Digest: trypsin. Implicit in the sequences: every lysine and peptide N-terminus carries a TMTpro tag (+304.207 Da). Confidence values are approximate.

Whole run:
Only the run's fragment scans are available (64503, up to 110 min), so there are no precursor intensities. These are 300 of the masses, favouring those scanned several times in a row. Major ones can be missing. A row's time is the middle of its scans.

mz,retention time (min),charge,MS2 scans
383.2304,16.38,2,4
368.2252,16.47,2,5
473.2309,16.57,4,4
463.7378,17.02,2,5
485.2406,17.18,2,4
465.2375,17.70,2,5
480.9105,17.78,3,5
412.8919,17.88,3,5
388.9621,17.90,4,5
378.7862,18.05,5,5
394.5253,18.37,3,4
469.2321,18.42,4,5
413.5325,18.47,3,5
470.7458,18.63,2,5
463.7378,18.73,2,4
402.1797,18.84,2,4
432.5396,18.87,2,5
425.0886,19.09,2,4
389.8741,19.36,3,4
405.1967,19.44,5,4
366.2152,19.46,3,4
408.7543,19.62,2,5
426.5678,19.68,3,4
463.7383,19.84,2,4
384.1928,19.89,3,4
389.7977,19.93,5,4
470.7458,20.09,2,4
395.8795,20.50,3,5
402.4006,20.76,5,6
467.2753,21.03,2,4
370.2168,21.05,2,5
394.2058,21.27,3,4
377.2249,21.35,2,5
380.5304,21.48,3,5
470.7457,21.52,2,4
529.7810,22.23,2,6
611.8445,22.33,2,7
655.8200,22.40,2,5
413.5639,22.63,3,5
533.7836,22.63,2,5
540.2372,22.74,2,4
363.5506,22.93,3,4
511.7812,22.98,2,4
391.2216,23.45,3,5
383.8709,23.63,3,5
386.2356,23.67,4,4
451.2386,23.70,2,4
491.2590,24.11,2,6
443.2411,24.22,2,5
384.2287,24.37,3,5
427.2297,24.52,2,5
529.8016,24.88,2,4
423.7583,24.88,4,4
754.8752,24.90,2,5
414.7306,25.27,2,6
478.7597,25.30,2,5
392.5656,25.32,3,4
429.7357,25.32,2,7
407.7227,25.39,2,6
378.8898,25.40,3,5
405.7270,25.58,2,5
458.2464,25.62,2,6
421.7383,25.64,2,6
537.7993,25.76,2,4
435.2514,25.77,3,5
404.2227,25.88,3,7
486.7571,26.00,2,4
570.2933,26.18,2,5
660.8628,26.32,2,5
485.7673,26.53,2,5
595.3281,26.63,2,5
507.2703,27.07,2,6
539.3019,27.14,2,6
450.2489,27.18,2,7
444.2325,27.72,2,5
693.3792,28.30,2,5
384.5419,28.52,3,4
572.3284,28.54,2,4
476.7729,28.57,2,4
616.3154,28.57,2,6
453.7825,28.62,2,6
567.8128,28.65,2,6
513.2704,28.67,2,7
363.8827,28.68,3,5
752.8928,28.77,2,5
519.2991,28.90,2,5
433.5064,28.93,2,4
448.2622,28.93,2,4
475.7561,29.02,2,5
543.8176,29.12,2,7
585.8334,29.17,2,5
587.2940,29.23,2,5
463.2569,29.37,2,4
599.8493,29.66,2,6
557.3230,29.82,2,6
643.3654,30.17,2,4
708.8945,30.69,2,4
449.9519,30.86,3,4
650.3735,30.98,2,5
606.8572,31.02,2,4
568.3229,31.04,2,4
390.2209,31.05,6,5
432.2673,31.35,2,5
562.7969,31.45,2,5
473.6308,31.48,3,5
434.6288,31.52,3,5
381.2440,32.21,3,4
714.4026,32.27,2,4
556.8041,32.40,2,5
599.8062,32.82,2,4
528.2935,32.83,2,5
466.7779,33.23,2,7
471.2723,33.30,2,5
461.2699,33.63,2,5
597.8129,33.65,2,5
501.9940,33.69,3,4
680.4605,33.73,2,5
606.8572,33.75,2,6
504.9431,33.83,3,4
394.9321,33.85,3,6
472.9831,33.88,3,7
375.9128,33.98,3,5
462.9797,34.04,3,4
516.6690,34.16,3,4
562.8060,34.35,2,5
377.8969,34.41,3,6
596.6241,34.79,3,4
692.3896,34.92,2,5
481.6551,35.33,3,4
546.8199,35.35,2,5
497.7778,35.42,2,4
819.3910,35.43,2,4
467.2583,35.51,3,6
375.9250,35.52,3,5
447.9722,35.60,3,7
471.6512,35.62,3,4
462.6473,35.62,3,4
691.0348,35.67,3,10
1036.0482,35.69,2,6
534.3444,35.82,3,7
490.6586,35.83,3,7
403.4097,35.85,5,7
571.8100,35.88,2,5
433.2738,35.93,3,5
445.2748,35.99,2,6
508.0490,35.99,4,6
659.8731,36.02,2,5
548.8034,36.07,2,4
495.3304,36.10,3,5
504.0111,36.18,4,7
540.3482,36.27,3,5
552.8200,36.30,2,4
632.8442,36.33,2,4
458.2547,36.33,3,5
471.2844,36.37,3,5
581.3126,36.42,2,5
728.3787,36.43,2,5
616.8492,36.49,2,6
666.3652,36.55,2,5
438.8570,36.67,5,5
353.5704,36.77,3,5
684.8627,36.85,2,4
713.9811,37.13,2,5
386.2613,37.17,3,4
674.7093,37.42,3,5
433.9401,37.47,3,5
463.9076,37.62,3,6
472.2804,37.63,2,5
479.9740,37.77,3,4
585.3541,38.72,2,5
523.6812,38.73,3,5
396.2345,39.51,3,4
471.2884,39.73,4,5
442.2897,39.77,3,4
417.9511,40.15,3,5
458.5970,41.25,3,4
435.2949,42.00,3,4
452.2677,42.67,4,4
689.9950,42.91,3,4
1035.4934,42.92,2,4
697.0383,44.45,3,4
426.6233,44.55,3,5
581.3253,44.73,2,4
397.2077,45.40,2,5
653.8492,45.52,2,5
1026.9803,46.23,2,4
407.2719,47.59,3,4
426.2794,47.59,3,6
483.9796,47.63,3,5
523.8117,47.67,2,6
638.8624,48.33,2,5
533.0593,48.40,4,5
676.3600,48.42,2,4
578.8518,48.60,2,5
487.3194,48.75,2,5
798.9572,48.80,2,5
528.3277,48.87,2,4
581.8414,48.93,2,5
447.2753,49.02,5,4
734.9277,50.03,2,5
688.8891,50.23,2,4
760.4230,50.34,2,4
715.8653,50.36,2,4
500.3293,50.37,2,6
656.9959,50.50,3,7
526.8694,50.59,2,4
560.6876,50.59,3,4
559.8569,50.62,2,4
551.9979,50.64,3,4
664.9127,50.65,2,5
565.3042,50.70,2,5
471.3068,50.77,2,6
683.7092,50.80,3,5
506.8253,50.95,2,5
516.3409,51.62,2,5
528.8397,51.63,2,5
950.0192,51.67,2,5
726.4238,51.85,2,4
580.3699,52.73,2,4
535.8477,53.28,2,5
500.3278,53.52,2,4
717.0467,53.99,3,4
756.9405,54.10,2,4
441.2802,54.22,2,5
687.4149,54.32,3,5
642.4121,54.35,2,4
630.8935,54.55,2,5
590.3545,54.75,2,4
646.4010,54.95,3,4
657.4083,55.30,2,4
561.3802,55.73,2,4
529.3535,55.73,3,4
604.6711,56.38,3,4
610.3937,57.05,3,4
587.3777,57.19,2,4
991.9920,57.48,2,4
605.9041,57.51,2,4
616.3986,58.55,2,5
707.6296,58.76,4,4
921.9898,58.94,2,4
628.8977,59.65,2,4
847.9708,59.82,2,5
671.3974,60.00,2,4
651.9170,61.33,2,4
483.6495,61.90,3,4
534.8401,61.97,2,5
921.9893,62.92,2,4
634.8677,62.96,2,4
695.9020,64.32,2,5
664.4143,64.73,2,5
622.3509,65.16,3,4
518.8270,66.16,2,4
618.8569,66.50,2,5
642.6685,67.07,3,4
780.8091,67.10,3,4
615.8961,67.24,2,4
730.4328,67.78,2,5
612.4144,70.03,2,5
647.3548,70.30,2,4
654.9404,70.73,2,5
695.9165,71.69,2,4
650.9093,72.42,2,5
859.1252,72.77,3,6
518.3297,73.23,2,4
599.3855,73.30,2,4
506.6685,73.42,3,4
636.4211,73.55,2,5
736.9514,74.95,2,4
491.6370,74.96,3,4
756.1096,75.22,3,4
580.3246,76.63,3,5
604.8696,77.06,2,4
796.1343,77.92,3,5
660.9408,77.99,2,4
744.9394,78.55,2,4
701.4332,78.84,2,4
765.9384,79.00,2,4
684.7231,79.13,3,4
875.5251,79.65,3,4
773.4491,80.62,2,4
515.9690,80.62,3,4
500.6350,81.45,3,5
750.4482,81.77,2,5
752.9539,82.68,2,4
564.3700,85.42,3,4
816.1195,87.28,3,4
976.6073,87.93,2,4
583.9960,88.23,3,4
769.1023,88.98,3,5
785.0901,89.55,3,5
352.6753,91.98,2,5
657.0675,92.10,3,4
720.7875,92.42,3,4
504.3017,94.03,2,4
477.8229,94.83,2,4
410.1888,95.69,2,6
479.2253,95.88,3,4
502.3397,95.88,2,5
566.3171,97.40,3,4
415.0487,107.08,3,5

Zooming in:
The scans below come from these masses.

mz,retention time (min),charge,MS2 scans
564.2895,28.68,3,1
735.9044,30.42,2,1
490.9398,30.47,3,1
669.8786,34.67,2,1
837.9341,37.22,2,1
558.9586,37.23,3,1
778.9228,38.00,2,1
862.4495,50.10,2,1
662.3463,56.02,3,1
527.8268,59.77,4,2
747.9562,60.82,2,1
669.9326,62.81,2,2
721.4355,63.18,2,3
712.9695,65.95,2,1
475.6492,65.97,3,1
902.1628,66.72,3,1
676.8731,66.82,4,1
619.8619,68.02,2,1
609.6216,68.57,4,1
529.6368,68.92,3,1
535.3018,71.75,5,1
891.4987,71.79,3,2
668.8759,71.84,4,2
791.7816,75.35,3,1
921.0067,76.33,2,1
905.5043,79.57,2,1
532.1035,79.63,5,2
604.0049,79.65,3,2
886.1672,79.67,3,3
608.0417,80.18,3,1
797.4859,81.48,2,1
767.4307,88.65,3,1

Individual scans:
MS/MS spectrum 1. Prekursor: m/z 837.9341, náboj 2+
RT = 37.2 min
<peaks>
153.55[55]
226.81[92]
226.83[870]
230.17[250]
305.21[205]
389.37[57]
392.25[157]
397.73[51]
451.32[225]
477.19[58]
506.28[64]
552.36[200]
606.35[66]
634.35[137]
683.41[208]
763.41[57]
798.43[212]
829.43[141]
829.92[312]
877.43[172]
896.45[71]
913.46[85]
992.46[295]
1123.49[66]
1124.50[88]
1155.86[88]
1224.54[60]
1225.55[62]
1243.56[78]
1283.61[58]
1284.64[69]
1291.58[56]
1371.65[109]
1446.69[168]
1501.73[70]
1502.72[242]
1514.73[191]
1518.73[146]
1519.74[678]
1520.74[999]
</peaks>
Peaks accounted for:
- 451.32: y1
- 552.36: y2
- 683.41: y3
- 798.43: y4
- 913.46: y5
- 1283.61: y8
- 392.25: b1
- 506.28: b2
- 634.35: b3
- 877.43: b5
- 992.46: b6
- 1123.49: b7
- 1224.54: b8
- 896.45: y5-NH3
- 606.35: a3
- 829.43: prec-NH3^2+
- 305.21: tag ion
- 1124.50: b7 isotope
Interpretation: SNQQDDMTK
ID confidence: 0.99

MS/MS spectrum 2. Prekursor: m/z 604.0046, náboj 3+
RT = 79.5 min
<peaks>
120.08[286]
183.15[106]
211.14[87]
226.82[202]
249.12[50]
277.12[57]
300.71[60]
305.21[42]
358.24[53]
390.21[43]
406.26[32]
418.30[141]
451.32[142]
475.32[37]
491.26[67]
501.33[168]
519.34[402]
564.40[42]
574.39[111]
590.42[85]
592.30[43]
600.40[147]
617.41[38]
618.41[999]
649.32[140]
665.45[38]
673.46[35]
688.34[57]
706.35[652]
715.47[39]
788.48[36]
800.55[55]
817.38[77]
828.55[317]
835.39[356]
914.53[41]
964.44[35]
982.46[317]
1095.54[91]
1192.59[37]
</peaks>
Peaks accounted for:
- 390.21: y3
- 491.26: y4
- 592.30: y5
- 649.32: y6
- 706.35: y7
- 835.39: y8
- 982.46: y9
- 1095.54: y10
- 1192.59: y11
- 418.30: b1
- 519.34: b2
- 618.41: b3
- 715.47: b4
- 828.55: b5
- 688.34: y7-H2O
- 817.38: y8-H2O
- 964.44: y9-H2O
- 501.33: b2-H2O
- 600.40: b3-H2O
- 590.42: a3
- 800.55: a5
- 183.15: internal PL-CO
- 211.14: internal PL
- 249.12: internal FE-CO
- 277.12: internal FE
- 120.08: imm F
- 305.21: tag ion
Interpretation: LTVPLFEGGTTQSR
ID confidence: 0.99

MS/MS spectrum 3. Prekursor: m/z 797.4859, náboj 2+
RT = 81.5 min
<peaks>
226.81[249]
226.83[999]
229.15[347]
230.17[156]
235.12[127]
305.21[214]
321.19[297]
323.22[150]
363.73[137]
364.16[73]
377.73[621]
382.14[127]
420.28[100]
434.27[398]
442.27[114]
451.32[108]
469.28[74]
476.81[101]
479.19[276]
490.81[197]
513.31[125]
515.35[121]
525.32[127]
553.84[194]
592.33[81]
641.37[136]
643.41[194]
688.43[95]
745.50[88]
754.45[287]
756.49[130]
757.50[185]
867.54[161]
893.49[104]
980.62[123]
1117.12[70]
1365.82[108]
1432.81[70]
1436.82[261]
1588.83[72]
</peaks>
Peaks accounted for:
- 229.15: y2
- 442.27: b1
- 513.31: b2
- 641.37: b3
- 754.45: b4
- 867.54: b5
- 980.62: b6
- 490.81: b6^2+
- 1365.82: b10
- 525.32: b7-H2O^2+
- 553.84: b8-H2O^2+
- 305.21: tag ion
Interpretation: HAQILISGLQPL
ID confidence: 0.99

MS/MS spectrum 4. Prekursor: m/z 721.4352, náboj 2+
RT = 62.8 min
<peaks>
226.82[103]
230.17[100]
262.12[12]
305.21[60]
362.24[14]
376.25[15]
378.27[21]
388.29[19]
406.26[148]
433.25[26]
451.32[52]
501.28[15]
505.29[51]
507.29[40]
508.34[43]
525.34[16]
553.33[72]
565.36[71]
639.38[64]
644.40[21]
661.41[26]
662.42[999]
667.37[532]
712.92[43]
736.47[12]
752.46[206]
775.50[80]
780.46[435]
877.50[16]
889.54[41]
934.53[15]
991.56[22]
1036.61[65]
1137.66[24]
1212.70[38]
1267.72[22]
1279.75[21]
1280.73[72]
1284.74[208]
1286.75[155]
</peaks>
Peaks accounted for:
- 451.32: y1
- 508.34: y2
- 565.36: y3
- 662.42: y4
- 775.50: y5
- 889.54: y6
- 1036.61: y7
- 406.26: b1
- 553.33: b2
- 667.37: b3
- 780.46: b4
- 877.50: b5
- 934.53: b6
- 991.56: b7
- 644.40: y4-H2O
- 378.27: a1
- 525.34: a2
- 639.38: a3
- 752.46: a4
- 712.92: prec-NH3^2+
- 262.12: internal FN
- 305.21: tag ion
Interpretation: TFNIPGGK
ID confidence: 0.99

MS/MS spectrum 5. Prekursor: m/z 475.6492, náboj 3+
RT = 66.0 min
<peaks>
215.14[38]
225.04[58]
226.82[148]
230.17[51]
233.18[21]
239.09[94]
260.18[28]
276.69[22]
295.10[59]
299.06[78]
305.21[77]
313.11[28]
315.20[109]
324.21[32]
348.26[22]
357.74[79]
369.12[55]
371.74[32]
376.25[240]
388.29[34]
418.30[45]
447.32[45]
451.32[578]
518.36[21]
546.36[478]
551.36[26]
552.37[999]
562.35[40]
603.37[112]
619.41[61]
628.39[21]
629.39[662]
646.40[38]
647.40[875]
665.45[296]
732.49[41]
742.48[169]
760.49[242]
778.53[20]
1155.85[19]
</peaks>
Peaks accounted for:
- 451.32: y1
- 552.37: y2
- 276.69: y2^2+
- 665.45: y3
- 778.53: y4
- 376.25: b1
- 546.36: b3
- 647.40: b4
- 760.49: b5
- 629.39: b4-H2O
- 742.48: b5-H2O
- 348.26: a1
- 447.32: a2
- 518.36: a3
- 619.41: a4
- 732.49: a5
- 215.14: internal TI
- 305.21: tag ion
Interpretation: AVATIITK
ID confidence: 0.99

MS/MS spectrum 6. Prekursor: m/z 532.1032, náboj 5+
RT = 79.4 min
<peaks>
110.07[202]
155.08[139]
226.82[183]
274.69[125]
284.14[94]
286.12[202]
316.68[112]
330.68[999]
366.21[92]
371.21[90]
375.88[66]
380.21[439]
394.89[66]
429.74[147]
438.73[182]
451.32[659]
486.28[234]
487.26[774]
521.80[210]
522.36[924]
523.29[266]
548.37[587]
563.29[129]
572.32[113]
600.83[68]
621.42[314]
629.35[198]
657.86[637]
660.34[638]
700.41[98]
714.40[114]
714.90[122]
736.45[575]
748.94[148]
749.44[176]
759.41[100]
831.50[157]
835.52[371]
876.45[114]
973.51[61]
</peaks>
Peaks accounted for:
- 451.32: y1
- 548.37: y2
- 274.69: y2^2+
- 831.50: y4
- 700.41: y10^2+
- 486.28: b7^2+
- 521.80: b8^2+
- 572.32: b9^2+
- 600.83: b10^2+
- 629.35: b11^2+
- 657.86: b12^2+
- 714.40: b13^2+
- 286.12: internal PGM
- 714.90: b13^2+ isotope
Interpretation: RAEAAPAATGGGIPGMLPWPK
ID confidence: 0.99

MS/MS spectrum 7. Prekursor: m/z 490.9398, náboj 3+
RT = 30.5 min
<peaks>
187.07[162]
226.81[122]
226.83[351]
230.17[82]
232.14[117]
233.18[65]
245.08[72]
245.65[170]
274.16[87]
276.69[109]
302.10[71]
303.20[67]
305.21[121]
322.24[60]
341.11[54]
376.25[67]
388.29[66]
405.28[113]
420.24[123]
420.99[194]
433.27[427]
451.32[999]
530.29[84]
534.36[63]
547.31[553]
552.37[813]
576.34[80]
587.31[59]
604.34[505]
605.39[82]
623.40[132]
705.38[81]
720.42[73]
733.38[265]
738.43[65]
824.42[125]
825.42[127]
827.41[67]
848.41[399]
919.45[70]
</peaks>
Peaks accounted for:
- 451.32: y1
- 552.37: y2
- 276.69: y2^2+
- 623.40: y3
- 738.43: y4
- 433.27: b1
- 547.31: b3
- 604.34: b4
- 733.38: b5
- 848.41: b6
- 919.45: b7
- 534.36: y2-H2O
- 605.39: y3-H2O
- 303.20: y3-H2O^2+
- 720.42: y4-H2O
- 530.29: b3-NH3
- 587.31: b4-NH3
- 405.28: a1
- 576.34: a4
- 705.38: a5
- 187.07: internal GE
- 245.08: internal ED
- 302.10: internal GED
- 305.21: tag ion
Interpretation: QGGGEDATK
ID confidence: 0.99

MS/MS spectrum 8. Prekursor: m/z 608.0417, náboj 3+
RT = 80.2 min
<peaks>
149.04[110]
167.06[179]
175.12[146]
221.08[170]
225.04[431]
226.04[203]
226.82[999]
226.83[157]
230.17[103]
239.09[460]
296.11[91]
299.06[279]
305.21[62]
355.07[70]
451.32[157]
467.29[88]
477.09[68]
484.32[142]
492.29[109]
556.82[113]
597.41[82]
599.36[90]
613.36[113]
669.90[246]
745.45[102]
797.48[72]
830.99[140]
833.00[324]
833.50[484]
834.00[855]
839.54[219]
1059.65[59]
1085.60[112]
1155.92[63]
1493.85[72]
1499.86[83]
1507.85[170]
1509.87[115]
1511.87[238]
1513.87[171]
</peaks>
Peaks accounted for:
- 175.12: y1
- 484.32: y4
- 597.41: y5
- 839.54: y7
- 1085.60: y9
- 492.29: b3^2+
- 556.82: b4^2+
- 613.36: b5^2+
- 669.90: b6^2+
- 467.29: y4-NH3
- 305.21: tag ion
Interpretation: KMDELLPLVR
ID confidence: 0.99

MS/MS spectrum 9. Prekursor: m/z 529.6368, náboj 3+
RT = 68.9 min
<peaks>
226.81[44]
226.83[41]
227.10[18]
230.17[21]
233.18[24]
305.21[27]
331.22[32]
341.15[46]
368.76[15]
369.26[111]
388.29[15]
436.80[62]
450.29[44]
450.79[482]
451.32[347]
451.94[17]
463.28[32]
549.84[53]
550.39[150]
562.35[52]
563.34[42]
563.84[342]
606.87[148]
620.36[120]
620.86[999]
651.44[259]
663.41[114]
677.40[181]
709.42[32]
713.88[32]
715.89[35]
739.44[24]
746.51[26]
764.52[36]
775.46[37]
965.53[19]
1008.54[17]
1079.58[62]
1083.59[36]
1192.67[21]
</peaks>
Peaks accounted for:
- 331.22: y2
- 463.28: b2
- 562.35: b3
- 709.42: b4
- 1008.54: y8-NH3
- 305.21: tag ion
Interpretation: ASVFYGIVDRR
ID confidence: 0.90

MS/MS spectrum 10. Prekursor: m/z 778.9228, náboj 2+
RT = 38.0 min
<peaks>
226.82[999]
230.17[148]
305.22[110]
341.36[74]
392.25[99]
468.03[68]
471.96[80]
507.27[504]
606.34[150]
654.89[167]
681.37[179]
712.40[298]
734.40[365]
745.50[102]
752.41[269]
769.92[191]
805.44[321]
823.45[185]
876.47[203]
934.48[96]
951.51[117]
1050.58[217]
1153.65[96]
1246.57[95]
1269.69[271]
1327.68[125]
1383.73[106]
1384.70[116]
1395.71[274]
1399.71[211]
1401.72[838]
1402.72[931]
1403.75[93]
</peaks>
Peaks accounted for:
- 681.37: y3
- 752.41: y4
- 823.45: y5
- 951.51: y6
- 1050.58: y7
- 392.25: b1
- 507.27: b2
- 606.34: b3
- 734.40: b4
- 805.44: b5
- 876.47: b6
- 654.89: b7^2+
- 712.40: b8^2+
- 934.48: y6-NH3
- 769.92: prec-H2O^2+
- 305.22: tag ion
Interpretation: SDVQAAKDD
ID confidence: 0.99

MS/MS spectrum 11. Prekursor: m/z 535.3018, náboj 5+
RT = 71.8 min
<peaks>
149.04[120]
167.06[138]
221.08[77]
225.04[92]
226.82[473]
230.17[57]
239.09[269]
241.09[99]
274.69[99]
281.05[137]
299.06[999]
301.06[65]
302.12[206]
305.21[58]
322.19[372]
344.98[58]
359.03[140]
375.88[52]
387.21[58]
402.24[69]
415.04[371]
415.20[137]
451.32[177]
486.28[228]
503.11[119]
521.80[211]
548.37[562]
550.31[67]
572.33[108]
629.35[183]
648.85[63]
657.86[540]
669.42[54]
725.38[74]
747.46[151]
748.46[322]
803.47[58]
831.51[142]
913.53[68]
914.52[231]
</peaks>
Relative to scan 6, the neutral mass is about 15.99 Da heavier. Shared peaks include scan 6's b8^2+, b9^2+, b11^2+, b12^2+, y1, y2, y2^2+ and y4.
Peaks accounted for:
- 451.32: y1
- 548.37: y2
- 274.69: y2^2+
- 831.51: y4
- 803.47: b5
- 402.24: b5^2+
- 486.28: b7^2+
- 521.80: b8^2+
- 572.33: b9^2+
- 629.35: b11^2+
- 657.86: b12^2+
- 648.85: b12-H2O^2+
- 302.12: internal PGM[Oxidation]
- 415.20: internal IPGM[Oxidation]
- 305.21: tag ion
Interpretation: RAEAAPAATGGGIPGM[Oxidation]LPWPK
ID confidence: 0.90

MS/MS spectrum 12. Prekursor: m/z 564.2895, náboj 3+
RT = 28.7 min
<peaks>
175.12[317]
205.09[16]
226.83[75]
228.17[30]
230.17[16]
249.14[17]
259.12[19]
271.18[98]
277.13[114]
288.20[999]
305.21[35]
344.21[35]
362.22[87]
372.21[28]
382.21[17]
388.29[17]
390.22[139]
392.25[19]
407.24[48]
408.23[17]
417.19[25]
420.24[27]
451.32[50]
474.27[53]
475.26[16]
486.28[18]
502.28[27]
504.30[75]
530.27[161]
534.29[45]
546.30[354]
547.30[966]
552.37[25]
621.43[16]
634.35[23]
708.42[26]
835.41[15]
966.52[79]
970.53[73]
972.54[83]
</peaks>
Compared with scan 1, the neutral mass is about 15.99 Da heavier. Recurring here: scan 1's b1, b3, y1 and y2.
Peaks accounted for:
- 451.32: y1
- 552.37: y2
- 392.25: b1
- 634.35: b3
- 305.21: tag ion
Interpretation: SNQQDDM[Oxidation]TK
ID confidence: 0.90

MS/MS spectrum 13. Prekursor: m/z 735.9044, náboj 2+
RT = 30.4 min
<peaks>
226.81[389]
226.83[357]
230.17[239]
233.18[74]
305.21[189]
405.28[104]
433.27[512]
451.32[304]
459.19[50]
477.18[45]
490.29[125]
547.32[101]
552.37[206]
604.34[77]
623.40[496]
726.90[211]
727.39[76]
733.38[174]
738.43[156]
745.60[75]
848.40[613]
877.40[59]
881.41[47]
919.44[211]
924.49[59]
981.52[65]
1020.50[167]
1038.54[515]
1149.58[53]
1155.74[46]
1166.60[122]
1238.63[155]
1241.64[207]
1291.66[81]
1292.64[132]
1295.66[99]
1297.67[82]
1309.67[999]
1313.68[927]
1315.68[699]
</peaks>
Same neutral mass as scan 7, at another charge and at about the same time. Shared peaks include scan 7's b4, b5, b6, b7, y1, y2, y3 and y4.
Peaks accounted for:
- 451.32: y1
- 552.37: y2
- 623.40: y3
- 738.43: y4
- 924.49: y6
- 981.52: y7
- 1038.54: y8
- 433.27: b1
- 490.29: b2
- 547.32: b3
- 604.34: b4
- 733.38: b5
- 848.40: b6
- 919.44: b7
- 1020.50: b8
- 405.28: a1
- 726.90: prec-H2O^2+
- 727.39: prec-NH3^2+
- 305.21: tag ion
Interpretation: QGGGEDATK
ID confidence: 0.99

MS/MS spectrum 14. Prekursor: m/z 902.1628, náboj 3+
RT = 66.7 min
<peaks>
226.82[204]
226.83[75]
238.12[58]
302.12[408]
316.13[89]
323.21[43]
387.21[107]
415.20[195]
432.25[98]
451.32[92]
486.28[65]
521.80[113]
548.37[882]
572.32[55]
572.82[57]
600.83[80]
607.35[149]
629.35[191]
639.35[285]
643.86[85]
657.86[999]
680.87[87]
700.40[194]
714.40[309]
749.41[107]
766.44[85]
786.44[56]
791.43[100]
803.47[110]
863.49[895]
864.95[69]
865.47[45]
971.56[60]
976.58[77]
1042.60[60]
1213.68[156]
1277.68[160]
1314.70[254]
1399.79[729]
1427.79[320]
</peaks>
Against scan 11, this peptide measures about 31.99 Da heavier. The peaks in common include that scan's b5, b7^2+, b8^2+, b9^2+, b11^2+, b12^2+, y1 and y2. Moved by the same mass: that scan's y4 to 863.49.
Peaks accounted for:
- 451.32: y1
- 548.37: y2
- 766.44: y3
- 863.49: y4
- 432.25: y4^2+
- 976.58: y5
- 1277.68: y8
- 639.35: y8^2+
- 803.47: b5
- 971.56: b7
- 486.28: b7^2+
- 1042.60: b8
- 521.80: b8^2+
- 572.32: b9^2+
- 600.83: b10^2+
- 629.35: b11^2+
- 1314.70: b12
- 657.86: b12^2+
- 1427.79: b13
- 714.40: b13^2+
- 791.43: b15^2+
- 864.95: b16^2+
- 749.41: y3-NH3
- 1213.68: y8-CH4SO
- 607.35: y8-CH4SO^2+
- 786.44: b5-NH3
- 1399.79: a13
- 302.12: internal PGM[Oxidation]
- 316.13: internal PW[Dioxidation]
- 415.20: internal IPGM[Oxidation]
- 572.82: b9^2+ isotope
Interpretation: RAEAAPAATGGGIPGM[Oxidation]LPW[Dioxidation]PK
ID confidence: 0.75
Other contenders: RAEAAPAATGGGIP[Oxidation]GMLPW[Dioxidation]PK [0.10]
Too few site-determining ions to place the modification firmly.

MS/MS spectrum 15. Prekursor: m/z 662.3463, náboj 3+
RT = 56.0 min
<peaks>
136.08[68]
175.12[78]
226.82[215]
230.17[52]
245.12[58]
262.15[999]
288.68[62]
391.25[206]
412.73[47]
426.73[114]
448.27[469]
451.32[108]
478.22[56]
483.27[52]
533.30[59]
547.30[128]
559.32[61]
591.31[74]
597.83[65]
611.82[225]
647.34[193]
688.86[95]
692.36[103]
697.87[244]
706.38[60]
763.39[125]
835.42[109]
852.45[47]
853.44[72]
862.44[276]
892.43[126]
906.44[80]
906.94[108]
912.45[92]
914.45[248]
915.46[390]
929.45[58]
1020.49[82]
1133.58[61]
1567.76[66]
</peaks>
Peaks accounted for:
- 175.12: y1
- 262.15: y2
- 478.22: y4
- 591.31: y5
- 692.36: y6
- 763.39: y7
- 892.43: y8
- 1020.49: y9
- 1133.58: y10
- 288.68: b2^2+
- 852.45: b4
- 426.73: b4^2+
- 483.27: b5^2+
- 547.30: b6^2+
- 611.82: b7^2+
- 647.34: b8^2+
- 697.87: b9^2+
- 862.44: b12^2+
- 245.12: y2-NH3
- 559.32: b2-NH3
- 706.38: b3-NH3
- 835.42: b4-NH3
- 688.86: b9-H2O^2+
- 853.44: b12-H2O^2+
Interpretation: RDFELQEATITDSR
ID confidence: 0.99

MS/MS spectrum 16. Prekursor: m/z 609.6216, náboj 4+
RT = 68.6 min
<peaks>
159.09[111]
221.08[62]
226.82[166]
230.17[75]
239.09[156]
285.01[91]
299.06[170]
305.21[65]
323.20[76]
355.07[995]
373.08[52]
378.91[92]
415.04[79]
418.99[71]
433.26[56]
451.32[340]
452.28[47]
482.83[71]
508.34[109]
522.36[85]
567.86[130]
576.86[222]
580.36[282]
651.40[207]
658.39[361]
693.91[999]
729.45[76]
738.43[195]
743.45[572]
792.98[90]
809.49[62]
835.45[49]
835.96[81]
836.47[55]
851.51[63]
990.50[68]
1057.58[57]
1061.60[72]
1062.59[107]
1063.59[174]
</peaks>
Peaks accounted for:
- 451.32: y1
- 580.36: y2
- 651.40: y3
- 738.43: y4
- 851.51: y5
- 482.83: b3^2+
- 576.86: b5^2+
- 658.39: b6^2+
- 693.91: b7^2+
- 743.45: b8^2+
- 792.98: b9^2+
- 567.86: b5-H2O^2+
- 305.21: tag ion
Interpretation: KVQSTYAVVLSAEK
ID confidence: 0.99

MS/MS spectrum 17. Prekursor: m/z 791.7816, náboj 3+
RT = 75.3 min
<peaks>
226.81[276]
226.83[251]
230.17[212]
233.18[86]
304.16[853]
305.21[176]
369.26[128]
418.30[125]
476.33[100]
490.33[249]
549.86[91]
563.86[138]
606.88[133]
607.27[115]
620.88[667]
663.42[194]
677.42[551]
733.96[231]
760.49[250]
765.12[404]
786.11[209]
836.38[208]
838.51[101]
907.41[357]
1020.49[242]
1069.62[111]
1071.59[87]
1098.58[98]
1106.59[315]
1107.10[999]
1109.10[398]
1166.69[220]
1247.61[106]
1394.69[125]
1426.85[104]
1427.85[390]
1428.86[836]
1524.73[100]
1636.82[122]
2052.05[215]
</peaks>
Peaks accounted for:
- 304.16: y2
- 607.27: y5
- 836.38: y7
- 907.41: y8
- 1020.49: y9
- 1247.61: y11
- 1394.69: y12
- 1636.82: y14
- 369.26: b1^2+
- 490.33: b3^2+
- 563.86: b4^2+
- 620.88: b5^2+
- 677.42: b6^2+
- 733.96: b7^2+
- 760.49: b8-H2O^2+
- 786.11: prec-NH3^3+
- 305.21: tag ion
Interpretation: KLEFNLLATQSTDER
ID confidence: 0.99

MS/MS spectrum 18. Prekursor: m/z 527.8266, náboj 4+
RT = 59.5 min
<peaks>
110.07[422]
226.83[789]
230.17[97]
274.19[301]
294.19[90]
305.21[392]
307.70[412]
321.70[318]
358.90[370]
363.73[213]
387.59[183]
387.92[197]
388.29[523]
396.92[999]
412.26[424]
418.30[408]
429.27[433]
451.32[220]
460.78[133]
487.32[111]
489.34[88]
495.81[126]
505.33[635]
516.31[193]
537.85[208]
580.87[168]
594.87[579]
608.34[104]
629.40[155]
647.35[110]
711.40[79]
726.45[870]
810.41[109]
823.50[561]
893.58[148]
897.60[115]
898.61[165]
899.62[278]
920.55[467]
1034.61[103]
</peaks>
Peaks accounted for:
- 274.19: y2
- 516.31: y4
- 629.40: y5
- 726.45: y6
- 363.73: y6^2+
- 823.50: y7
- 412.26: y7^2+
- 920.55: y8
- 460.78: y8^2+
- 418.30: b1
- 505.33: b2
- 321.70: b3^2+
- 537.85: b4^2+
- 358.90: b4^3+
- 594.87: b5^2+
- 396.92: b5^3+
- 429.27: b6^3+
- 487.32: b2-H2O
- 110.07: imm H
- 305.21: tag ion
Interpretation: LSHKNPPPLLEVR
ID confidence: 0.99

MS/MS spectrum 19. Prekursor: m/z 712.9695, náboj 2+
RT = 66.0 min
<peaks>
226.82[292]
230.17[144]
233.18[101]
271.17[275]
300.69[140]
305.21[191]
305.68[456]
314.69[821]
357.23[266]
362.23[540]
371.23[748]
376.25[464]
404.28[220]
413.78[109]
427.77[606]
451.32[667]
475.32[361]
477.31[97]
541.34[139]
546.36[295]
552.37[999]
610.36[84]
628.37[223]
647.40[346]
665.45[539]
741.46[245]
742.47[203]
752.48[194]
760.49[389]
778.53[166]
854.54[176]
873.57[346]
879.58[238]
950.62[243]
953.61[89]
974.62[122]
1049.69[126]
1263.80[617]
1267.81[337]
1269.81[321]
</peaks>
The same neutral mass as scan 5, in a different charge state and at about the same time. The peaks in common include that scan's b1, b3, b4, b5, y1, y2, y3 and y4.
Peaks accounted for:
- 451.32: y1
- 552.37: y2
- 665.45: y3
- 778.53: y4
- 879.58: y5
- 950.62: y6
- 1049.69: y7
- 376.25: b1
- 475.32: b2
- 546.36: b3
- 647.40: b4
- 760.49: b5
- 873.57: b6
- 974.62: b7
- 742.47: b5-H2O
- 305.21: tag ion
Interpretation: AVATIITK
ID confidence: 0.99
Likely co-fragmented peptide: VHSLLVTGDGTSLTK (3+, m/z 712.75): b2 541.34, b3 628.37, b4 741.46, y4 752.48, b5 854.54, b6 953.61

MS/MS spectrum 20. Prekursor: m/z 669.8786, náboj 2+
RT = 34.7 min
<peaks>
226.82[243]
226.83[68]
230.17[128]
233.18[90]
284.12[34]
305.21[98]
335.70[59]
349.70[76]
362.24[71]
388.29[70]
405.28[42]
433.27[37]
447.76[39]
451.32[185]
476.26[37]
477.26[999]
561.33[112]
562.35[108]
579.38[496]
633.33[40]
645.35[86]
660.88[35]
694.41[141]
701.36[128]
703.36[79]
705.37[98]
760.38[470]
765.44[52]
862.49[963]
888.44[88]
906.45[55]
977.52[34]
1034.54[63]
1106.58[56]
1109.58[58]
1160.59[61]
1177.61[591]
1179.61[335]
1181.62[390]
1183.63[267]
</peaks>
Peaks accounted for:
- 451.32: y1
- 579.38: y2
- 694.41: y3
- 765.44: y4
- 862.49: y5
- 977.52: y6
- 362.24: b1
- 477.26: b2
- 645.35: b4
- 760.38: b5
- 888.44: b6
- 562.35: y2-NH3
- 660.88: prec-H2O^2+
- 284.12: internal DPA
- 305.21: tag ion
Interpretation: GDPADQK
ID confidence: 0.99

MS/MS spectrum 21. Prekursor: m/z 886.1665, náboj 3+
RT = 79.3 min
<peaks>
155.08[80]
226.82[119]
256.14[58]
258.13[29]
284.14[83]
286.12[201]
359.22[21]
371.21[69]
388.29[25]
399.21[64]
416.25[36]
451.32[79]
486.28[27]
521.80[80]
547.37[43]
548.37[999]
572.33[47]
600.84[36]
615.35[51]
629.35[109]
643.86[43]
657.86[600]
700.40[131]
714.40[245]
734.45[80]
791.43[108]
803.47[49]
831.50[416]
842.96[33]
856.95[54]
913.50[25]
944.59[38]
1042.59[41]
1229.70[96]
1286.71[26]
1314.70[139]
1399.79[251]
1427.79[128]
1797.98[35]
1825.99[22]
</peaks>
The same neutral mass as scan 6, in a different charge state and at about the same time. The peaks in common include that scan's b10^2+, b11^2+, b12^2+, b13^2+, y1, y2, y4 and y10^2+.
Peaks accounted for:
- 451.32: y1
- 548.37: y2
- 734.45: y3
- 831.50: y4
- 416.25: y4^2+
- 944.59: y5
- 1229.70: y8
- 615.35: y8^2+
- 1399.79: y10
- 700.40: y10^2+
- 803.47: b5
- 486.28: b7^2+
- 1042.59: b8
- 521.80: b8^2+
- 572.33: b9^2+
- 600.84: b10^2+
- 629.35: b11^2+
- 1314.70: b12
- 657.86: b12^2+
- 1427.79: b13
- 714.40: b13^2+
- 791.43: b15^2+
- 856.95: b16^2+
- 1825.99: b17
- 913.50: b17^2+
- 359.22: y3-NH3^2+
- 1286.71: a12
- 1797.98: a17
- 155.08: internal PG
- 256.14: internal PW-CO
- 284.14: internal PW
- 286.12: internal PGM
- 399.21: internal IPGM
Interpretation: RAEAAPAATGGGIPGMLPWPK
ID confidence: 0.99

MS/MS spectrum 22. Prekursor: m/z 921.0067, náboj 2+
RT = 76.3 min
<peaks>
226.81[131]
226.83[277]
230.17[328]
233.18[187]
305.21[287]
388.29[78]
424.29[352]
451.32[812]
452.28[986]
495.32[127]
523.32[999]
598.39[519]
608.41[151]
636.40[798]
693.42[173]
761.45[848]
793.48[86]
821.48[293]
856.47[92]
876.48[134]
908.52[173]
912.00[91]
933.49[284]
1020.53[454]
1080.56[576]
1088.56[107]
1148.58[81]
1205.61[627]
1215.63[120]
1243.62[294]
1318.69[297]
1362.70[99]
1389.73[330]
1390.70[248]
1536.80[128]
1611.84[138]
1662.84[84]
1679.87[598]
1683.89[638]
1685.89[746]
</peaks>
Peaks accounted for:
- 451.32: y1
- 598.39: y2
- 761.45: y3
- 876.48: y4
- 933.49: y5
- 1020.53: y6
- 1148.58: y7
- 1205.61: y8
- 1318.69: y9
- 1389.73: y10
- 452.28: b1
- 523.32: b2
- 636.40: b3
- 693.42: b4
- 821.48: b5
- 908.52: b6
- 1080.56: b8
- 1243.62: b9
- 1390.70: b10
- 424.29: a1
- 495.32: a2
- 608.41: a3
- 793.48: a5
- 1215.63: a9
- 1362.70: a10
- 912.00: prec-H2O^2+
- 305.21: tag ion
Interpretation: FAIGQSGDYFK
ID confidence: 0.99

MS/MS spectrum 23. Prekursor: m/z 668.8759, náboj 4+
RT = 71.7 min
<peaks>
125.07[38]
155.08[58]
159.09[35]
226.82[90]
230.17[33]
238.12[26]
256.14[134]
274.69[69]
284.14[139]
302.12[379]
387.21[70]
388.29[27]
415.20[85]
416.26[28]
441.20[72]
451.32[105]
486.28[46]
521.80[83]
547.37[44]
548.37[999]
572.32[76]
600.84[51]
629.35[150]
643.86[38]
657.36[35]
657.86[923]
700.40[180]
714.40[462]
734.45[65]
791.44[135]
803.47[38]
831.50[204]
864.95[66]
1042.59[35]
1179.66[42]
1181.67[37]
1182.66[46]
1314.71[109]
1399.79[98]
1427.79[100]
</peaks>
Same neutral mass as scan 11, at another charge and at about the same time. Shared peaks include that scan's b8^2+, b9^2+, b11^2+, b12^2+, y1, y2, y2^2+ and y4.
Peaks accounted for:
- 451.32: y1
- 548.37: y2
- 274.69: y2^2+
- 734.45: y3
- 831.50: y4
- 416.26: y4^2+
- 803.47: b5
- 486.28: b7^2+
- 1042.59: b8
- 521.80: b8^2+
- 572.32: b9^2+
- 600.84: b10^2+
- 629.35: b11^2+
- 1314.71: b12
- 657.86: b12^2+
- 1427.79: b13
- 714.40: b13^2+
- 791.44: b15^2+
- 864.95: b16^2+
- 1182.66: b10-H2O
- 1399.79: a13
- 155.08: internal PG
- 256.14: internal PW-CO
- 284.14: internal PW
- 302.12: internal PGM[Oxidation]
- 415.20: internal IPGM[Oxidation]
- 159.09: imm W
Interpretation: RAEAAPAATGGGIPGM[Oxidation]LPWPK
ID confidence: 0.99

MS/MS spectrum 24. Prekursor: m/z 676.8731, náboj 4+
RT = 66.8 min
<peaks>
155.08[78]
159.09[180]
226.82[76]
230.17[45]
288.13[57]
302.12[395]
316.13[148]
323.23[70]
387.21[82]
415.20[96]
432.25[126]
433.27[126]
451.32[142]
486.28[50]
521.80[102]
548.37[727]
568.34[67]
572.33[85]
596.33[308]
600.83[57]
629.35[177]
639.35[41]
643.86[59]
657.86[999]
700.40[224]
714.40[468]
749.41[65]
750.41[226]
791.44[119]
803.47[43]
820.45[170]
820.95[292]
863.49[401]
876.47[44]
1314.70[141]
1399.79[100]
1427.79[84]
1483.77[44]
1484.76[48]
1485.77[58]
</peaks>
Compared with scan 23, the neutral mass is about 31.99 Da heavier. The peaks in common include that scan's b11^2+, b12, b12^2+, b13, b13^2+, b15^2+, y1 and y2. Shifted by that mass, divided by the ion's charge: that scan's y4 to 863.49, y4^2+ to 432.25.
Peaks accounted for:
- 451.32: y1
- 548.37: y2
- 863.49: y4
- 432.25: y4^2+
- 639.35: y8^2+
- 803.47: b5
- 486.28: b7^2+
- 521.80: b8^2+
- 572.33: b9^2+
- 600.83: b10^2+
- 629.35: b11^2+
- 1314.70: b12
- 657.86: b12^2+
- 1427.79: b13
- 714.40: b13^2+
- 791.44: b15^2+
- 749.41: y3-NH3
- 1399.79: a13
- 155.08: internal PG
- 288.13: internal PW[Dioxidation]-CO
- 302.12: internal PGM[Oxidation]
- 316.13: internal PW[Dioxidation]
- 415.20: internal IPGM[Oxidation]
- 159.09: imm W
Interpretation: RAEAAPAATGGGIPGM[Oxidation]LPW[Dioxidation]PK
ID confidence: 0.80
Other contenders: RAEAAPAATGGGIP[Oxidation]GMLPW[Dioxidation]PK [0.05]
Too few site-determining ions to place the modification firmly.

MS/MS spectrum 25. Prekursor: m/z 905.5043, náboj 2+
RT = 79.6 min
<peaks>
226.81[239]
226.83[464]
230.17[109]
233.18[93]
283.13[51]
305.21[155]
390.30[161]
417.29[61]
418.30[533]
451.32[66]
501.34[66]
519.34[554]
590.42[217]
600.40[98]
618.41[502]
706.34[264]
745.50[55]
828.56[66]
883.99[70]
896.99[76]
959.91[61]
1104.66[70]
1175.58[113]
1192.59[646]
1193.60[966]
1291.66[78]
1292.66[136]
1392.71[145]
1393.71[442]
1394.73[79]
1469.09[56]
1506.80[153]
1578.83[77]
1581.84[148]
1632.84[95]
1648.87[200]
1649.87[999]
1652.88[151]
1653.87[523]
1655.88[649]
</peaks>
The same neutral mass as scan 2, at another charge and at about the same time. Recurring here: scan 2's b1, b2, b3, b5, y7 and y11.
Peaks accounted for:
- 706.34: y7
- 1192.59: y11
- 1291.66: y12
- 1392.71: y13
- 418.30: b1
- 519.34: b2
- 618.41: b3
- 828.56: b5
- 1104.66: b7
- 501.34: b2-H2O
- 600.40: b3-H2O
- 390.30: a1
- 590.42: a3
- 896.99: prec-NH3^2+
- 305.21: tag ion
Interpretation: LTVPLFEGGTTQSR
ID confidence: 0.90

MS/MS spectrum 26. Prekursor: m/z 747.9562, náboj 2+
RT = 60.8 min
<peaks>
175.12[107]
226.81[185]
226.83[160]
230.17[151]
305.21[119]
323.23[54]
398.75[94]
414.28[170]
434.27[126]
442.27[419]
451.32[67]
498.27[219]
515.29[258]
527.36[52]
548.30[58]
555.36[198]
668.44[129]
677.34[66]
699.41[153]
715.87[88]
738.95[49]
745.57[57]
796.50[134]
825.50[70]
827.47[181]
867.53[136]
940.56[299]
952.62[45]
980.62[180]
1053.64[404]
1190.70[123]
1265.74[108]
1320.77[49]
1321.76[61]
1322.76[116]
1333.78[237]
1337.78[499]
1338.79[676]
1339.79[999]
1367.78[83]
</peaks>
Peaks accounted for:
- 175.12: y1
- 515.29: y5
- 699.41: y7
- 827.47: y8
- 940.56: y9
- 1053.64: y10
- 442.27: b1
- 555.36: b2
- 668.44: b3
- 796.50: b4
- 867.53: b5
- 434.27: b5^2+
- 980.62: b6
- 498.27: y5-NH3
- 414.28: a1
- 527.36: a2
- 952.62: a6
- 738.95: prec-H2O^2+
- 305.21: tag ion
Interpretation: HLLQALPGSVR
ID confidence: 0.99

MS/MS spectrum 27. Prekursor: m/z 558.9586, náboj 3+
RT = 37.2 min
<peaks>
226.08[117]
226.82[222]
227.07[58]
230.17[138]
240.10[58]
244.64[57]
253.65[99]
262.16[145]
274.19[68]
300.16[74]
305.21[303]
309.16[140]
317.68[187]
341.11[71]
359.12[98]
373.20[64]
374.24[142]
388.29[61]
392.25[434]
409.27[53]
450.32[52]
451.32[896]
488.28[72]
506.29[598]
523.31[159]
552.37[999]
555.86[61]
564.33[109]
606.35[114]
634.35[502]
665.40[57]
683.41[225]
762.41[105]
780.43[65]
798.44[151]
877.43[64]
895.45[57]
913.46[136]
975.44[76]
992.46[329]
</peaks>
The same neutral mass as scan 1, at another charge and at about the same time. Shared peaks include scan 1's b3, b5, b6, y1, y2, y3, y4 and y5.
Peaks accounted for:
- 451.32: y1
- 552.37: y2
- 683.41: y3
- 798.44: y4
- 913.46: y5
- 392.25: b1
- 506.29: b2
- 634.35: b3
- 762.41: b4
- 877.43: b5
- 992.46: b6
- 665.40: y3-H2O
- 780.43: y4-H2O
- 895.45: y5-H2O
- 488.28: b2-H2O
- 975.44: b6-NH3
- 606.35: a3
- 359.12: internal QDD
- 305.21: tag ion
Interpretation: SNQQDDMTK
ID confidence: 0.99

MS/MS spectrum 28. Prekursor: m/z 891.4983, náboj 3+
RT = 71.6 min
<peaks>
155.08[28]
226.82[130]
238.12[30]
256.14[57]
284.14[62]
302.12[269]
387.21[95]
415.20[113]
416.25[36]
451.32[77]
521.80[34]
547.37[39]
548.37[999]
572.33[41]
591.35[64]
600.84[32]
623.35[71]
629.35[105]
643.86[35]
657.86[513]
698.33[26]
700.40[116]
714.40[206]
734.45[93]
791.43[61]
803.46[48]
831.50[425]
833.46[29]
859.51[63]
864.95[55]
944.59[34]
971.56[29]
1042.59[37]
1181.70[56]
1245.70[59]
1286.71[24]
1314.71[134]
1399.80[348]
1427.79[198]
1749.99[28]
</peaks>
The same neutral mass as scan 11, in a different charge state and at about the same time. Recurring here: that scan's b5, b8^2+, b9^2+, b11^2+, b12^2+, y1, y2 and y4.
Peaks accounted for:
- 451.32: y1
- 548.37: y2
- 734.45: y3
- 831.50: y4
- 416.25: y4^2+
- 944.59: y5
- 1245.70: y8
- 623.35: y8^2+
- 803.46: b5
- 971.56: b7
- 1042.59: b8
- 521.80: b8^2+
- 572.33: b9^2+
- 600.84: b10^2+
- 629.35: b11^2+
- 1314.71: b12
- 657.86: b12^2+
- 1427.79: b13
- 714.40: b13^2+
- 791.43: b15^2+
- 864.95: b16^2+
- 1181.70: y8-CH4SO
- 591.35: y8-CH4SO^2+
- 1286.71: a12
- 1399.80: a13
- 155.08: internal PG
- 256.14: internal PW-CO
- 284.14: internal PW
- 302.12: internal PGM[Oxidation]
- 415.20: internal IPGM[Oxidation]
- 698.33: internal PGM[Oxidation]LPW
Interpretation: RAEAAPAATGGGIPGM[Oxidation]LPWPK
ID confidence: 0.99

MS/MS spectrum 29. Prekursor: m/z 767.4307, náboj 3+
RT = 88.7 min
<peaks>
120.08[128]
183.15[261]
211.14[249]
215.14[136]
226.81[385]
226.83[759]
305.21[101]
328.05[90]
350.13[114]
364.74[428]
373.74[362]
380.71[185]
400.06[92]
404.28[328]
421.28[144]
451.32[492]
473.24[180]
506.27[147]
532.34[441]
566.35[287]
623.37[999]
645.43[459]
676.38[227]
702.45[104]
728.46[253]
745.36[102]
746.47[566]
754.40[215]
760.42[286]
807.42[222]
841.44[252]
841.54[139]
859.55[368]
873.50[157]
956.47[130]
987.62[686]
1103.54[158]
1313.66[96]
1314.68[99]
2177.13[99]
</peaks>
Peaks accounted for:
- 451.32: y1
- 566.35: y2
- 623.37: y3
- 754.40: y4
- 841.44: y5
- 956.47: y6
- 1103.54: y7
- 1313.66: y9
- 404.28: b1
- 532.34: b2
- 645.43: b3
- 746.47: b4
- 859.55: b5
- 987.62: b6
- 728.46: b4-H2O
- 841.54: b5-H2O
- 183.15: internal PI-CO
- 211.14: internal PI
- 215.14: internal IT
- 350.13: internal FDS
- 473.24: internal PIFD
- 120.08: imm F
- 305.21: tag ion
- 1314.68: y9 isotope
Interpretation: VQITLQPIFDSMGDK
ID confidence: 0.99

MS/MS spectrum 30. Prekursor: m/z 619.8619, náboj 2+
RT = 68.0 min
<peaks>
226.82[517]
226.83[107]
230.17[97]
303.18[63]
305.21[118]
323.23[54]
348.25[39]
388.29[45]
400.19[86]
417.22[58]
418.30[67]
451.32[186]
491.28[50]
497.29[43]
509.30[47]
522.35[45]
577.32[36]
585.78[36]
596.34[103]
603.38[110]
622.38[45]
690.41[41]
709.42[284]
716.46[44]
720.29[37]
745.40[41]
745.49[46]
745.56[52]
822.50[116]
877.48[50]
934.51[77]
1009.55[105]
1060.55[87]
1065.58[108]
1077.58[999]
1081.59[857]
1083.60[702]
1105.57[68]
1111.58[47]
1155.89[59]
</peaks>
Peaks accounted for:
- 303.18: y3
- 417.22: y4
- 877.48: y8
- 509.30: b2
- 596.34: b3
- 709.42: b4
- 822.50: b5
- 400.19: y4-NH3
- 305.21: tag ion
Interpretation: GFSLLNGAR
ID confidence: 0.90

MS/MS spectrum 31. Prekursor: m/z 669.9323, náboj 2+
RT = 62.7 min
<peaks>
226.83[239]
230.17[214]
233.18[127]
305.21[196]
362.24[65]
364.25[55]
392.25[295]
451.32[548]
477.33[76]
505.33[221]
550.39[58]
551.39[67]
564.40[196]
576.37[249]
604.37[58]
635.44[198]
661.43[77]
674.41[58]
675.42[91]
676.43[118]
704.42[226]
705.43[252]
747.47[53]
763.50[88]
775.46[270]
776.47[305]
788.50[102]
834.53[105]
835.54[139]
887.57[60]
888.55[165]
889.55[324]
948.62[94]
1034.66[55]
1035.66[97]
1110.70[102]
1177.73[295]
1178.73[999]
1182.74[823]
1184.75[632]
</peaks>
Peaks accounted for:
- 451.32: y1
- 564.40: y2
- 635.44: y3
- 763.50: y4
- 834.53: y5
- 392.25: b1
- 505.33: b2
- 576.37: b3
- 704.42: b4
- 775.46: b5
- 888.55: b6
- 364.25: a1
- 477.33: a2
- 676.43: a4
- 747.47: a5
- 305.21: tag ion
Interpretation: SLAQALK
ID confidence: 0.99

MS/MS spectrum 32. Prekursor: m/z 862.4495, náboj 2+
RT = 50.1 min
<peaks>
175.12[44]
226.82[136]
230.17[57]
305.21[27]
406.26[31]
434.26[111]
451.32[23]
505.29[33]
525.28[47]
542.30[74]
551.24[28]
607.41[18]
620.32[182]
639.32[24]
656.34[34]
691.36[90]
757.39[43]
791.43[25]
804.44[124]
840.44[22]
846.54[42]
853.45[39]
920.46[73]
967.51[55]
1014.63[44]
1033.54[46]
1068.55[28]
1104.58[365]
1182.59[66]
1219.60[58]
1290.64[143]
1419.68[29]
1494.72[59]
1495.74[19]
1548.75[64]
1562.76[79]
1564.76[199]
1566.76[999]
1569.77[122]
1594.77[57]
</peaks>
Peaks accounted for:
- 175.12: y1
- 542.30: y5
- 656.34: y6
- 757.39: y7
- 920.46: y8
- 1033.54: y9
- 1104.58: y10
- 1219.60: y11
- 1290.64: y12
- 434.26: b1
- 505.29: b2
- 620.32: b3
- 691.36: b4
- 804.44: b5
- 967.51: b6
- 1068.55: b7
- 1182.59: b8
- 525.28: y5-NH3
- 639.32: y6-NH3
- 406.26: a1
- 853.45: prec-H2O^2+
- 305.21: tag ion
Interpretation: EADALYTNPAQAR
ID confidence: 0.99

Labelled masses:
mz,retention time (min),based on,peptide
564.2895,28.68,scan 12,SNQQDDM[Oxidation]TK
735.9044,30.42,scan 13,QGGGEDATK
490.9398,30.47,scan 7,QGGGEDATK
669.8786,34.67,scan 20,GDPADQK
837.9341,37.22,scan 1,SNQQDDMTK
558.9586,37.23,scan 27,SNQQDDMTK
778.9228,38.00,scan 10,SDVQAAKDD
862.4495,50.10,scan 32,EADALYTNPAQAR
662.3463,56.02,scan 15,RDFELQEATITDSR
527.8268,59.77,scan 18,LSHKNPPPLLEVR
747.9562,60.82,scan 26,HLLQALPGSVR
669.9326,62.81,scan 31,SLAQALK
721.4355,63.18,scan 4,TFNIPGGK
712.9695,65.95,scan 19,AVATIITK
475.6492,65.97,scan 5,AVATIITK
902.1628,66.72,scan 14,RAEAAPAATGGGIPGM[Oxidation]LPW[Dioxidation]PK (site uncertain)
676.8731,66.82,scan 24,RAEAAPAATGGGIPGM[Oxidation]LPW[Dioxidation]PK (site uncertain)
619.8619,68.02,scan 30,GFSLLNGAR
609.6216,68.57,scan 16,KVQSTYAVVLSAEK
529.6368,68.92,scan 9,ASVFYGIVDRR
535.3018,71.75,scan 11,RAEAAPAATGGGIPGM[Oxidation]LPWPK
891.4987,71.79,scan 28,RAEAAPAATGGGIPGM[Oxidation]LPWPK
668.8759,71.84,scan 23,RAEAAPAATGGGIPGM[Oxidation]LPWPK
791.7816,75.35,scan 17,KLEFNLLATQSTDER
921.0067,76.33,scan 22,FAIGQSGDYFK
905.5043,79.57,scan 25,LTVPLFEGGTTQSR
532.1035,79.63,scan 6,RAEAAPAATGGGIPGMLPWPK
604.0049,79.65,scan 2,LTVPLFEGGTTQSR
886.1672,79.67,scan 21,RAEAAPAATGGGIPGMLPWPK
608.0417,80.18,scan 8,KMDELLPLVR
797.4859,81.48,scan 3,HAQILISGLQPL
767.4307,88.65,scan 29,VQITLQPIFDSMGDK